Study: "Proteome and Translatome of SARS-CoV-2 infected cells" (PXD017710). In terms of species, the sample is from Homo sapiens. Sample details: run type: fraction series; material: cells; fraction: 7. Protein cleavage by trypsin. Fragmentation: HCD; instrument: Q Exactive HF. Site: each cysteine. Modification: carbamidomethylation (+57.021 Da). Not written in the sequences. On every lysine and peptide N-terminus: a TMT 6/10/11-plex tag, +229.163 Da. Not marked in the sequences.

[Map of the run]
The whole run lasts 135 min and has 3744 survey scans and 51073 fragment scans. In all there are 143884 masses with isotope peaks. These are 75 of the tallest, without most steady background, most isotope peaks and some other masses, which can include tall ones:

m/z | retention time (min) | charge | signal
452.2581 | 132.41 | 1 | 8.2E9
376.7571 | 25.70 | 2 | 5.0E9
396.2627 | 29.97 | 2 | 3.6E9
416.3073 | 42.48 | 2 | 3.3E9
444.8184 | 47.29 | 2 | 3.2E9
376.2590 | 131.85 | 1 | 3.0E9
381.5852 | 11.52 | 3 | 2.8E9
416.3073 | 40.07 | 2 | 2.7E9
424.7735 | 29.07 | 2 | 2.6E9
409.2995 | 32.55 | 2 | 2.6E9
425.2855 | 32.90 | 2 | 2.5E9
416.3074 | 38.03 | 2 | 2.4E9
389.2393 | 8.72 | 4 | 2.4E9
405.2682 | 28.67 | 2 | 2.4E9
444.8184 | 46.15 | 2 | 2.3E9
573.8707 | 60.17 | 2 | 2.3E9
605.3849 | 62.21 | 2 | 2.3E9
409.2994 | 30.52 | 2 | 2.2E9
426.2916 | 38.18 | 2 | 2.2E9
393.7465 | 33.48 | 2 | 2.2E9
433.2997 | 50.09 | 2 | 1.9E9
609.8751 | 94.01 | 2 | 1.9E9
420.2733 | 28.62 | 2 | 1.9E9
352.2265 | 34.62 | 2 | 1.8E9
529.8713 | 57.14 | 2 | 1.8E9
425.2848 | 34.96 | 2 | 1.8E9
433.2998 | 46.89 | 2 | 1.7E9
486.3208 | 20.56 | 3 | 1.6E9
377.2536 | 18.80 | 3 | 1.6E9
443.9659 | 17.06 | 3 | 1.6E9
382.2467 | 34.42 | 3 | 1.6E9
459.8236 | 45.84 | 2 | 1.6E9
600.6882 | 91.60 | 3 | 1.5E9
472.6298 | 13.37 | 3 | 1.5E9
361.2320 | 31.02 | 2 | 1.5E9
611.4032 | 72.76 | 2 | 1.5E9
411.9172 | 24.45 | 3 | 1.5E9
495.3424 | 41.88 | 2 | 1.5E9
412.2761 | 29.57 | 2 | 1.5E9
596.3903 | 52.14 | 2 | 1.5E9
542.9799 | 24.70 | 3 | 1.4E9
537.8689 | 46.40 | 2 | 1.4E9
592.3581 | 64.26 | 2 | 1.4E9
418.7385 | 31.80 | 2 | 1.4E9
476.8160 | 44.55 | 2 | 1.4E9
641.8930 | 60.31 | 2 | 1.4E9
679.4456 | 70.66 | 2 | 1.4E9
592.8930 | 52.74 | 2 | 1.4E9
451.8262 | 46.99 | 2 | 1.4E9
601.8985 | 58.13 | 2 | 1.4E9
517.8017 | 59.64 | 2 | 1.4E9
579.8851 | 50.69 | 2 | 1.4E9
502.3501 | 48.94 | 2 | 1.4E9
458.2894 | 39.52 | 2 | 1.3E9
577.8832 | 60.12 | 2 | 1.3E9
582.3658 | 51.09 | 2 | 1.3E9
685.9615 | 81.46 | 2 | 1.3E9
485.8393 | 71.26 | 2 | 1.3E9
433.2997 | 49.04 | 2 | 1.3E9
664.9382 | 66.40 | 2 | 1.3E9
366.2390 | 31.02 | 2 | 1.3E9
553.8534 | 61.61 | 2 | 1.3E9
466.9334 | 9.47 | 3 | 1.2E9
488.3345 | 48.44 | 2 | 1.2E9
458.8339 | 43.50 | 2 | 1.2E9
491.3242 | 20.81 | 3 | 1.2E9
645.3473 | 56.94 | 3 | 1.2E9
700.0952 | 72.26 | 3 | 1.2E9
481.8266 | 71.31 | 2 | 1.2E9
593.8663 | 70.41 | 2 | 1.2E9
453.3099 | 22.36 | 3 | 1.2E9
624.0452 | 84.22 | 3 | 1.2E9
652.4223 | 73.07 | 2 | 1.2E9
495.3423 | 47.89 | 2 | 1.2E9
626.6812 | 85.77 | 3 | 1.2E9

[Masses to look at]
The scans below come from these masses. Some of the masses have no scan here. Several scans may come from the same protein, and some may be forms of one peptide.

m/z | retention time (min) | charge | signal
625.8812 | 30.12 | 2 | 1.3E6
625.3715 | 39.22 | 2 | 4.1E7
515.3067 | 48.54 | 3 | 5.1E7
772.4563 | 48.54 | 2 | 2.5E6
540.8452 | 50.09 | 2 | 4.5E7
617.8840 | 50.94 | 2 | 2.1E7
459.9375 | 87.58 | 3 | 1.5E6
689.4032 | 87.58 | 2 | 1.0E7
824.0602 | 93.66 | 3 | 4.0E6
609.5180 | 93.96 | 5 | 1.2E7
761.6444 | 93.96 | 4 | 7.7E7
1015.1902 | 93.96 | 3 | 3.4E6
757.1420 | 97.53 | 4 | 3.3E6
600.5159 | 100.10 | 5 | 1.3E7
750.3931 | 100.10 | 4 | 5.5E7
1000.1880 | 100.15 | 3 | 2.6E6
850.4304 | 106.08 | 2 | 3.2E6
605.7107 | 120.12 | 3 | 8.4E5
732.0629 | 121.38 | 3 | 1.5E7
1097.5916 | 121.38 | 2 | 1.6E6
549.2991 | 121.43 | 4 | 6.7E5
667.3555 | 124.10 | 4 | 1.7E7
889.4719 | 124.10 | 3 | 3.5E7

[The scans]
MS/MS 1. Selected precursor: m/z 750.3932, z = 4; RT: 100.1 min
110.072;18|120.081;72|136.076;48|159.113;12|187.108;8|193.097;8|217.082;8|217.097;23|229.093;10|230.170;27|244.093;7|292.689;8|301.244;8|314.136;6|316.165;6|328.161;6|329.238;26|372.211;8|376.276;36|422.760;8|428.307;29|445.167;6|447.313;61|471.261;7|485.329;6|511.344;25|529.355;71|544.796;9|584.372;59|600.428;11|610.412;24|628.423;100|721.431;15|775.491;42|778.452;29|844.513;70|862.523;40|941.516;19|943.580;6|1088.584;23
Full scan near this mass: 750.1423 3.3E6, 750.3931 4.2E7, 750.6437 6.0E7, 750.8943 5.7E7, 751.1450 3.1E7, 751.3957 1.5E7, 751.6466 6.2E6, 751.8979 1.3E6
Proposed peptide: VVTVFSVADGYSENNVFYGHHAK (0.99)
Source protein: WD repeat-containing protein 1 (WDR1, O75083)
Ions assigned:
- 110.072: Imm-H
- 120.081: Imm-F
- 136.076: Imm-Y
- 159.113: int SV-CO
- 187.108: int SV
- 217.082: int SE
- 229.093: int NN
- 230.170: cleaved tag
- 244.093: int EN
- 292.689: y3++
- 301.244: a1
- 328.161: int NNV
- 329.238: b1
- 376.276: y1
- 428.307: b2
- 445.167: int SENN
- 447.313: y2
- 471.261: y6++
- 511.344: b3-H2O
- 529.355: b3
- 544.796: y7++
- 584.372: y3
- 600.428: a4
- 610.412: b4-H2O
- 628.423: b4
- 721.431: y4
- 775.491: b5
- 778.452: y5
- 844.513: b6-H2O
- 862.523: b6
- 941.516: y6
- 943.580: b7-H2O
- 1088.584: y7

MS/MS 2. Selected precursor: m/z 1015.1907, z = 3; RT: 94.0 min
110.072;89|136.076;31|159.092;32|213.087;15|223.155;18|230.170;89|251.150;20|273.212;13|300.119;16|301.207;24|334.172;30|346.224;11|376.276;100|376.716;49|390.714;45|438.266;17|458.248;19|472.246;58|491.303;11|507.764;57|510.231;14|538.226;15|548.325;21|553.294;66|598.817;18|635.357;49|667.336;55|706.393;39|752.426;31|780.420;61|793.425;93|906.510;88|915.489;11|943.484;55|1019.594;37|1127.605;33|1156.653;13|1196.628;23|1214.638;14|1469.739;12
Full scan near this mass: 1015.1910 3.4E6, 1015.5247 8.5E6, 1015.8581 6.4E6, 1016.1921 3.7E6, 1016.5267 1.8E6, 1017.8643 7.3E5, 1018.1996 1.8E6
Proposed peptide: AHDGGIYAISWSPDSTHLLSASGDK (0.99)
Source protein: WD repeat-containing protein 1 (WDR1, O75083)
Ions assigned:
- 110.072: Imm-H
- 136.076: Imm-Y
- 159.092: Imm-W
- 213.087: int PD
- 223.155: int HL-CO
- 230.170: cleaved tag
- 251.150: int HL
- 273.212: a1
- 300.119: int SPD
- 301.207: b1
- 334.172: b5++
- 376.276: y1
- 390.714: b6++
- 438.266: b2
- 472.246: b7++
- 491.303: y2
- 507.764: b8++
- 538.226: int PDSTH
- 548.325: y3
- 553.294: b3
- 598.817: b10-H2O++
- 635.357: y4
- 667.336: b5
- 706.393: y5
- 752.426: a6
- 780.420: b6
- 793.425: y6
- 906.510: y7
- 915.489: a7
- 943.484: b7
- 1019.594: y8
- 1127.605: b9
- 1156.653: y9
- 1196.628: b10-H2O
- 1214.638: b10
- 1469.739: b12-H2O

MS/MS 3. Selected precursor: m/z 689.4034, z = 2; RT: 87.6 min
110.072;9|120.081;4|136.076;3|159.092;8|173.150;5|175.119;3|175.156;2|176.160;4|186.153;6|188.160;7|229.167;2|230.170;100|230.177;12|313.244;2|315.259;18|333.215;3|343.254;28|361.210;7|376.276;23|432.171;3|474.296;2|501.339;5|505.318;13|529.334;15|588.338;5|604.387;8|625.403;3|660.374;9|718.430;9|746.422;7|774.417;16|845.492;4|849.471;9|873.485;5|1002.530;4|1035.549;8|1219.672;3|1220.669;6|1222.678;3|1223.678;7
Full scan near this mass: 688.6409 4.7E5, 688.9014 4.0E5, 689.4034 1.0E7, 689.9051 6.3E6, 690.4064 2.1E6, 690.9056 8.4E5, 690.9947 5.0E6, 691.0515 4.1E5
Proposed peptide: LWMNVEK (0.99)
Source protein: CUB domain-containing protein 1 (CDCP1, Q9H5V8)
Ions assigned:
- 159.092: Imm-W
- 230.170: cleaved tag
- 315.259: a1
- 343.254: b1
- 376.276: y1
- 432.171: int WMN
- 501.339: a2
- 505.318: y2
- 529.334: b2
- 604.387: y3
- 660.374: b3
- 718.430: y4
- 746.422: a4
- 774.417: b4
- 845.492: a5
- 849.471: y5
- 873.485: b5
- 1002.530: b6
- 1035.549: y6

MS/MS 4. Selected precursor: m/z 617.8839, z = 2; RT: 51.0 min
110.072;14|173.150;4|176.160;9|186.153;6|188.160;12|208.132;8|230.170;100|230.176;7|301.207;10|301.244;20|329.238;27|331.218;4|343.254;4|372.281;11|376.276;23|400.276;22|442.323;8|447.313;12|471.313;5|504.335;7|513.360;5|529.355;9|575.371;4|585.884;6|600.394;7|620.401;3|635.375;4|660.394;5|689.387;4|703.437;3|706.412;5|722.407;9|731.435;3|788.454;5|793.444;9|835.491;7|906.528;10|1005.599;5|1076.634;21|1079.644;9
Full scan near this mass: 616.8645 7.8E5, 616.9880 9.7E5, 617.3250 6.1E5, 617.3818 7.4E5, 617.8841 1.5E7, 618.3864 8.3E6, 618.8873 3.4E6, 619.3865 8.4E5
Proposed peptide: VAAMSVAK (0.95)
Source protein: ATP-dependent RNA helicase DHX8 (DHX8, Q14562) (or a close relative)
Ions assigned:
- 230.170: cleaved tag
- 301.244: a1
- 329.238: b1
- 372.281: a2
- 376.276: y1
- 400.276: b2
- 447.313: y2
- 471.313: b3
- 529.355: y3-NH3
- 689.387: b5
- 788.454: b6
- 835.491: y6
- 906.528: y7

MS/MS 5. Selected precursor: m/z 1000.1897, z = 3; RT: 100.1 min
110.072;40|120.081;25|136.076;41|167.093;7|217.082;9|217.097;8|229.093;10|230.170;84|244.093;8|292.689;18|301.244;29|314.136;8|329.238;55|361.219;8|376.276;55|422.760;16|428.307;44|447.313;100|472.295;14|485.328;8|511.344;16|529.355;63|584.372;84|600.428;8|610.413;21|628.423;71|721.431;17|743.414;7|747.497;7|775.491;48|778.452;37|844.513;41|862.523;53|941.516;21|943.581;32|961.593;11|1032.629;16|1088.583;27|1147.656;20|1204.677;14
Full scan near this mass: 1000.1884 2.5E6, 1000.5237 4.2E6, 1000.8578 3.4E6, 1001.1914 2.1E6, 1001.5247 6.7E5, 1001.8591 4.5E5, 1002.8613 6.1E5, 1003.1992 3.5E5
The same neutral mass as scan 1, at another charge and at about the same time. Shared peaks include scan 1's y1, y2, y3, y3++, y4, y5, y6 and y7.
Proposed peptide: VVTVFSVADGYSENNVFYGHHAK (0.99)
Source protein: WD repeat-containing protein 1 (WDR1, O75083)
Ions assigned:
- 110.072: Imm-H
- 120.081: Imm-F
- 136.076: Imm-Y
- 217.082: int SE
- 229.093: int NN
- 230.170: cleaved tag
- 244.093: int EN
- 292.689: y3++
- 301.244: a1
- 329.238: b1
- 361.219: y4++
- 376.276: y1
- 428.307: b2
- 447.313: y2
- 511.344: b3-H2O
- 529.355: b3
- 584.372: y3
- 600.428: a4
- 610.413: b4-H2O
- 628.423: b4
- 721.431: y4
- 747.497: a5
- 775.491: b5
- 778.452: y5
- 844.513: b6-H2O
- 862.523: b6
- 941.516: y6
- 943.581: b7-H2O
- 961.593: b7
- 1032.629: b8
- 1088.583: y7
- 1147.656: b9
- 1204.677: b10

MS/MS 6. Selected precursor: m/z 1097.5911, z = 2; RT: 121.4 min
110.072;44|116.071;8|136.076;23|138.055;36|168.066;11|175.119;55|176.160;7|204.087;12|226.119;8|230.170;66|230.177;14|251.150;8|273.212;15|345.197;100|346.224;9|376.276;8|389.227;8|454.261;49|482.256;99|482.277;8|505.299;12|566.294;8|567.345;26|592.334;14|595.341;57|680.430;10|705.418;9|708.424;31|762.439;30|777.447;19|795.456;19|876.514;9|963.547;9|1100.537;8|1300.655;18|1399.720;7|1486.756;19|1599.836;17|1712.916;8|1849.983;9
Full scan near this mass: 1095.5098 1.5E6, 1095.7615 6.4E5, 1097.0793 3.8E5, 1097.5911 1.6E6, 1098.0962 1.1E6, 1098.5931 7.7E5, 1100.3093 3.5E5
Proposed peptide: DHLLSVSLSGYINYLDR (0.99)
Source protein: WD repeat-containing protein 1 (WDR1, O75083)
Ions assigned:
- 110.072: Imm-H
- 136.076: Imm-Y
- 175.119: y1
- 230.170: cleaved tag
- 251.150: int HL
- 345.197: b1
- 454.261: a2
- 482.256: b2
- 566.294: y4
- 567.345: a3
- 595.341: b3
- 680.430: a4
- 708.424: b4
- 777.447: b5-H2O
- 795.456: b5
- 876.514: b6-H2O
- 963.547: b7-H2O
- 1100.537: y9
- 1300.655: y11
- 1399.720: y12
- 1486.756: y13
- 1599.836: y14
- 1712.916: y15
- 1849.983: y16

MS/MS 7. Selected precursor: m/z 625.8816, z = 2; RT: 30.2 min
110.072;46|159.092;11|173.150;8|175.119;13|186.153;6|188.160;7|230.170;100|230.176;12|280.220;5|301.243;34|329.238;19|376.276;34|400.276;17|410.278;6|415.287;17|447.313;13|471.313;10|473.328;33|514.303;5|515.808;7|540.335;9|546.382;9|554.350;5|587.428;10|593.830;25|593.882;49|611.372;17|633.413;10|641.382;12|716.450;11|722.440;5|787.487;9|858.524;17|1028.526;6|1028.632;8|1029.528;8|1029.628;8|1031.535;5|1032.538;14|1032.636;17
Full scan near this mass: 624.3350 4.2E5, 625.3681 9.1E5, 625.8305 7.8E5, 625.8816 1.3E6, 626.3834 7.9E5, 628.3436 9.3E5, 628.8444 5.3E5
Against scan 4, this peptide measures about 16.00 Da heavier. The peaks in common include scan 4's b1, b2, b3, y1 and y2.
Proposed peptide: VAAM(+15.99)SVAK (0.99)
Source protein: ATP-dependent RNA helicase DHX8 (DHX8, Q14562) (or a close relative)
Ions assigned:
- 230.170: cleaved tag
- 301.243: a1
- 329.238: b1
- 376.276: y1
- 400.276: b2
- 447.313: y2
- 471.313: b3
- 546.382: y3
- 554.350: b4-CH4SO
- 593.882: parent-CH4SO++
- 633.413: y4
- 641.382: b5-CH4SO
- 716.450: y5-CH4SO
- 787.487: y6-CH4SO
- 858.524: y7-CH4SO

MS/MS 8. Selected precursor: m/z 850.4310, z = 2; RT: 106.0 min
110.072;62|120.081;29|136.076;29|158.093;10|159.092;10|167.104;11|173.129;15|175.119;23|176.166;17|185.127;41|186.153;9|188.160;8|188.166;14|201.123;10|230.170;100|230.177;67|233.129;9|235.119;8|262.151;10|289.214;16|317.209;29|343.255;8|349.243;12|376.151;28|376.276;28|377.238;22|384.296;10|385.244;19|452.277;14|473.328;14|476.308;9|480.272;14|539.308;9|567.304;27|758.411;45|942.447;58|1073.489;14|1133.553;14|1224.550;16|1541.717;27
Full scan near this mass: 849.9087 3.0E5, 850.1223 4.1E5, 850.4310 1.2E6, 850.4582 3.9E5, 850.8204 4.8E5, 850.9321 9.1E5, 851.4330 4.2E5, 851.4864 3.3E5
Proposed peptide: FVPGCFVCLESR (0.70)
Source protein: CUB domain-containing protein 1 (CDCP1, Q9H5V8), if the peptide is right
Ions assigned:
- 120.081: Imm-F
- 158.093: y1-NH3
- 175.119: y1
- 230.170: cleaved tag
- 262.151: y2
- 349.243: a1
- 377.238: b1
- 476.308: b2
- 1224.550: y10

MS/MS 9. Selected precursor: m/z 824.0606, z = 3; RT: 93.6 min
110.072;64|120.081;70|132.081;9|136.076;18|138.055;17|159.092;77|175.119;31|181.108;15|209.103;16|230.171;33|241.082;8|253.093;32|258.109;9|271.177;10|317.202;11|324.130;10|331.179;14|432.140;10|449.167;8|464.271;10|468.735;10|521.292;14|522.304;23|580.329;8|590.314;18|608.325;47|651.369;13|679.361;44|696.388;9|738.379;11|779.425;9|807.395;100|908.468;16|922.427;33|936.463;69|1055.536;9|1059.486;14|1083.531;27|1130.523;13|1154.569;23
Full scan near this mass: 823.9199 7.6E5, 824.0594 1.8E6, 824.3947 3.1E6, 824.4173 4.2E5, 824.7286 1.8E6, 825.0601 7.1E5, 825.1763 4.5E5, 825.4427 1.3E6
Proposed peptide: SFGSAQEFAWAHDS(-18.01)SEYAIR (0.85); SFGSAQEFAWAHDSS(-18.01)EYAIR (0.05)
The peaks do not settle the modification site.
Source protein: Coatomer subunit beta' (COPB2, P35606)
Ions assigned under the best match:
- 110.072: Imm-H
- 120.081: Imm-F
- 136.076: Imm-Y
- 159.092: Imm-W
- 175.119: y1
- 181.108: int AH-CO
- 209.103: int AH
- 230.171: cleaved tag
- 253.093: int HD
- 258.109: int QE
- 271.177: y2-NH3
- 317.202: b1
- 324.130: int AHD
- 449.167: int S(-18.01)SEY
- 464.271: b2
- 521.292: b3
- 522.304: y4
- 580.329: a4
- 590.314: b4-H2O
- 608.325: b4
- 651.369: a5
- 679.361: b5
- 738.379: y6
- 807.395: y7
- 908.468: a7
- 922.427: y8
- 936.463: b7
- 1055.536: a8
- 1059.486: y9
- 1083.531: b8
- 1130.523: y10
- 1154.569: b9

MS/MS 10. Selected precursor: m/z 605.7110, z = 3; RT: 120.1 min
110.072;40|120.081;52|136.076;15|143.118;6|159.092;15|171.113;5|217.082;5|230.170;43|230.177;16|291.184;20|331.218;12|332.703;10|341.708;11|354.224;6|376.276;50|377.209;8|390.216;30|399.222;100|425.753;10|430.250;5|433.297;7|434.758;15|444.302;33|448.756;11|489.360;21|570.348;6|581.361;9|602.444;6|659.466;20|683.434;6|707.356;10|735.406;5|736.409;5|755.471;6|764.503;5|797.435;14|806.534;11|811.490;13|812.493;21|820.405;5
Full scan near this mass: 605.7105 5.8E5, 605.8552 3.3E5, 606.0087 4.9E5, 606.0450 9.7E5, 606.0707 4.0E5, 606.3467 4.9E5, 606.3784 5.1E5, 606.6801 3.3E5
Proposed peptide: TIHTDVLFGLLK (0.99)
Source protein: ATP-dependent RNA helicase DHX8 (DHX8, Q14562)
Ions assigned:
- 110.072: Imm-H
- 120.081: Imm-F
- 143.118: int GL-CO
- 171.113: int GL
- 217.082: int TD
- 230.170: cleaved tag
- 291.184: b3++
- 331.218: b1
- 332.703: b4-H2O++
- 341.708: b4++
- 376.276: y1
- 390.216: b5-H2O++
- 399.222: b5++
- 444.302: b2
- 448.756: b6++
- 489.360: y2
- 581.361: b3
- 602.444: y3
- 659.466: y4
- 797.435: b5
- 806.534: y5

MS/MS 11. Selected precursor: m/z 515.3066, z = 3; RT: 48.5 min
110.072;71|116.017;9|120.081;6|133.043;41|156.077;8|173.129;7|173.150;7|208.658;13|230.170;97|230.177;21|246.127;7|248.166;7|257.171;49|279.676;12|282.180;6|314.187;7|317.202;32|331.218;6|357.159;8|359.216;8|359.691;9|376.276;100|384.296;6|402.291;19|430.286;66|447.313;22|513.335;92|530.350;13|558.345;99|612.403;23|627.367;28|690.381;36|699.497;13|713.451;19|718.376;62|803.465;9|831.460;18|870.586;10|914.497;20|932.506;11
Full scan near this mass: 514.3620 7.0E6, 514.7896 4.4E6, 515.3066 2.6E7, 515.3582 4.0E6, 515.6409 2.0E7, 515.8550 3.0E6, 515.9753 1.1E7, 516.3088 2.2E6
Proposed peptide: SIQCLTVHK (0.99)
Source protein: WD repeat-containing protein 1 (WDR1, O75083)
Ions assigned:
- 110.072: Imm-H
- 133.043: Imm-C(cam)
- 230.170: cleaved tag
- 257.171: y2++
- 317.202: b1
- 376.276: y1
- 402.291: a2
- 430.286: b2
- 513.335: y2
- 530.350: a3
- 558.345: b3
- 612.403: y3
- 690.381: a4
- 713.451: y4
- 718.376: b4
- 803.465: a5
- 831.460: b5
- 914.497: b6-H2O
- 932.506: b6

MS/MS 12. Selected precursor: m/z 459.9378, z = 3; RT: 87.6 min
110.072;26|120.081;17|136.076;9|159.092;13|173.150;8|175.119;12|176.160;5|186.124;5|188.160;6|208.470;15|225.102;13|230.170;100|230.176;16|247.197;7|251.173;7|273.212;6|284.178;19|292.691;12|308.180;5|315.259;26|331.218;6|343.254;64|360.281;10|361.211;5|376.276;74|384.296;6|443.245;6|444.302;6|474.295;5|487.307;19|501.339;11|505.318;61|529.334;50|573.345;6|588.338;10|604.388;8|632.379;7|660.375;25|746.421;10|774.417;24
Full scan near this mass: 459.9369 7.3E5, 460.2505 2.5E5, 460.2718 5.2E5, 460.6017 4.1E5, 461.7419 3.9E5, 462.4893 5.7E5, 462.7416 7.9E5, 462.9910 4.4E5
The same neutral mass as scan 3, at another charge and at about the same time. Recurring here: that scan's b1, b2, b3, b4, y1, y2 and y3.
Proposed peptide: LWMNVEK (0.98)
Source protein: CUB domain-containing protein 1 (CDCP1, Q9H5V8)
Ions assigned:
- 159.092: Imm-W
- 230.170: cleaved tag
- 315.259: a1
- 343.254: b1
- 376.276: y1
- 487.307: y2-H2O
- 501.339: a2
- 505.318: y2
- 529.334: b2
- 604.388: y3
- 632.379: a3
- 660.375: b3
- 746.421: a4
- 774.417: b4

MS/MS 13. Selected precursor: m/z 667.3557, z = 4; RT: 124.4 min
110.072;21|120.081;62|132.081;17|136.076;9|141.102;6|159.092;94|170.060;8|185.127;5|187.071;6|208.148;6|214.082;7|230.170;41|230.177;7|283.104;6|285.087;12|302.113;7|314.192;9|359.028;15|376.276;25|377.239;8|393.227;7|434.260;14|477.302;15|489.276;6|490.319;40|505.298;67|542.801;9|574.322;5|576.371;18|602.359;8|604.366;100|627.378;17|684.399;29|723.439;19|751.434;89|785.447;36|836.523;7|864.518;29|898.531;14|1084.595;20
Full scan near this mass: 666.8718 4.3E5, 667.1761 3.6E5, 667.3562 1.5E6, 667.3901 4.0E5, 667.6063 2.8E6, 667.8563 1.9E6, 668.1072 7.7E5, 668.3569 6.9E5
Proposed peptide: FGAVFLWDSGSSVGEITGHNK (0.99)
Source protein: WD repeat-containing protein 1 (WDR1, O75083)
Ions assigned:
- 110.072: Imm-H
- 120.081: Imm-F
- 159.092: Imm-W
- 187.071: int GE
- 230.170: cleaved tag
- 302.113: int WD
- 314.192: y3++
- 376.276: y1
- 377.239: b1
- 393.227: y5++
- 434.260: b2
- 477.302: a3
- 490.319: y2
- 505.298: b3
- 542.801: y8++
- 576.371: a4
- 604.366: b4
- 627.378: y3
- 684.399: y4
- 723.439: a5
- 751.434: b5
- 785.447: y5
- 836.523: a6
- 864.518: b6
- 898.531: y6
- 1084.595: y8

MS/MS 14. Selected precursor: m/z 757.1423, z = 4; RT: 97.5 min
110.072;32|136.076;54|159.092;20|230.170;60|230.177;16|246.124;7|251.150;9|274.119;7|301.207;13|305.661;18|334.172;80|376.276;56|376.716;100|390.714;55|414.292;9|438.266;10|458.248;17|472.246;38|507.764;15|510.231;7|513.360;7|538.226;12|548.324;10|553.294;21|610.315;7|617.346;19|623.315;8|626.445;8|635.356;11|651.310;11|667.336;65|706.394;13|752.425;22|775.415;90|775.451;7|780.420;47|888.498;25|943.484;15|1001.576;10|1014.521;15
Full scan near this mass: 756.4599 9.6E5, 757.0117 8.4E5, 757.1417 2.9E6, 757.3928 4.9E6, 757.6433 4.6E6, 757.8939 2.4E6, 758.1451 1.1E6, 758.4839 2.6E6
Against scan 2, this peptide measures about 18.01 Da lighter. The peaks in common include scan 2's b6++, b7, b7++, b8++, y1, y3, y4 and y5. Shifted by that mass: that scan's y6 to 775.415, y7 to 888.498, y8 to 1001.576.
Proposed peptide: AHDGGIYAISWSPDSTHLLS(-18.01)ASGDK (0.85)
Source protein: WD repeat-containing protein 1 (WDR1, O75083)
Ions assigned:
- 110.072: Imm-H
- 136.076: Imm-Y
- 159.092: Imm-W
- 230.170: cleaved tag
- 246.124: int SW-CO
- 251.150: int HL
- 274.119: int SW
- 301.207: b1
- 305.661: b4++
- 334.172: b5++
- 376.276: y1
- 390.714: b6++
- 438.266: b2
- 472.246: b7++
- 507.764: b8++
- 538.226: int PDSTH
- 548.324: y3
- 553.294: b3
- 610.315: b4
- 617.346: y4-H2O
- 635.356: y4
- 651.310: int PDSTHL
- 667.336: b5
- 706.394: y5
- 752.425: a6
- 775.415: y6
- 780.420: b6
- 888.498: y7
- 943.484: b7
- 1001.576: y8
- 1014.521: b8

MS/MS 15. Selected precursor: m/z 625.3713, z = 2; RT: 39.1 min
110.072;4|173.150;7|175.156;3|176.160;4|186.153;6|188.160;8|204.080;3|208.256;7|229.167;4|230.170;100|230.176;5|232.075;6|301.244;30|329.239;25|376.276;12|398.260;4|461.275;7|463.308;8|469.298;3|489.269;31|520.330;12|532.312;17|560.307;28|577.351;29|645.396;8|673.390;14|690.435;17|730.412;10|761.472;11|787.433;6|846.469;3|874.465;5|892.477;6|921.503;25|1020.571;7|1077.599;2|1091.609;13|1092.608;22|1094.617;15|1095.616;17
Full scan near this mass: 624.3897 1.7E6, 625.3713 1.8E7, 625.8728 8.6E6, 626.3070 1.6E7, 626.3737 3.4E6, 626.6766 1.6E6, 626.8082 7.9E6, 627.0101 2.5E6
Proposed peptide: VCALGGSK (0.99)
Source protein: WD repeat-containing protein 1 (WDR1, O75083)
Ions assigned:
- 204.080: int CA-CO
- 230.170: cleaved tag
- 232.075: int CA
- 301.244: a1
- 329.239: b1
- 376.276: y1
- 461.275: a2
- 463.308: y2
- 489.269: b2
- 520.330: y3
- 532.312: a3
- 560.307: b3
- 577.351: y4
- 645.396: a4
- 673.390: b4
- 690.435: y5
- 730.412: b5
- 761.472: y6
- 787.433: b6
- 846.469: a7
- 874.465: b7
- 921.503: y7

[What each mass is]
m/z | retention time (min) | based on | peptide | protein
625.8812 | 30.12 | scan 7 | VAAM(+15.99)SVAK | DHX8 (or a close relative)
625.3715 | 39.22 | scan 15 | VCALGGSK | WDR1
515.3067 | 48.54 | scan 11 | SIQCLTVHK | WDR1
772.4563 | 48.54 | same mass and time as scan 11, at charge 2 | SIQCLTVHK | WDR1
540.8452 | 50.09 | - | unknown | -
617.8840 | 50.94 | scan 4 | VAAMSVAK | DHX8 (or a close relative)
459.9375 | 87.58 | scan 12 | LWMNVEK | CDCP1
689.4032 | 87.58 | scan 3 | LWMNVEK | CDCP1
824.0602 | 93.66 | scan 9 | SFGSAQEFAWAHDS(-18.01)SEYAIR (site uncertain) | COPB2
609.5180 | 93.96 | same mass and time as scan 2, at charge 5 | AHDGGIYAISWSPDSTHLLSASGDK | WDR1
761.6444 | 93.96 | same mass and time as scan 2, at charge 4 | AHDGGIYAISWSPDSTHLLSASGDK | WDR1
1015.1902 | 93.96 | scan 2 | AHDGGIYAISWSPDSTHLLSASGDK | WDR1
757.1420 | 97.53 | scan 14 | AHDGGIYAISWSPDSTHLLS(-18.01)ASGDK | WDR1
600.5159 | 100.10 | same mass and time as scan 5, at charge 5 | VVTVFSVADGYSENNVFYGHHAK | WDR1
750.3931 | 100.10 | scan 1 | VVTVFSVADGYSENNVFYGHHAK | WDR1
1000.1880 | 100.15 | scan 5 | VVTVFSVADGYSENNVFYGHHAK | WDR1
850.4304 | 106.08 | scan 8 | FVPGCFVCLESR (uncertain) | CDCP1, if the peptide is right
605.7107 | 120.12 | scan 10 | TIHTDVLFGLLK | DHX8
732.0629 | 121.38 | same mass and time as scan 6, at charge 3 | DHLLSVSLSGYINYLDR | WDR1
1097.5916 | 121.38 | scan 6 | DHLLSVSLSGYINYLDR | WDR1
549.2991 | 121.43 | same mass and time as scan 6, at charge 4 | DHLLSVSLSGYINYLDR | WDR1
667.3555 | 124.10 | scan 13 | FGAVFLWDSGSSVGEITGHNK | WDR1
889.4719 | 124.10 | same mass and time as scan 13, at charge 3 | FGAVFLWDSGSSVGEITGHNK | WDR1

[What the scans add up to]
- Scans 1, 2, 5, 6, 11, 13, 14 and 15: 6 peptides of WD repeat-containing protein 1 (WDR1, O75083). These scans cover residues 127-147, 224-256, 290-306, 322-330 and 512-534 of its 606 residues.
- Scans 4, 7 and 10: 2 peptides of ATP-dependent RNA helicase DHX8 (DHX8, Q14562). These scans cover residues 621-628 and 691-702 of its 1220 residues. 1 of the peptides could also come from a close relative.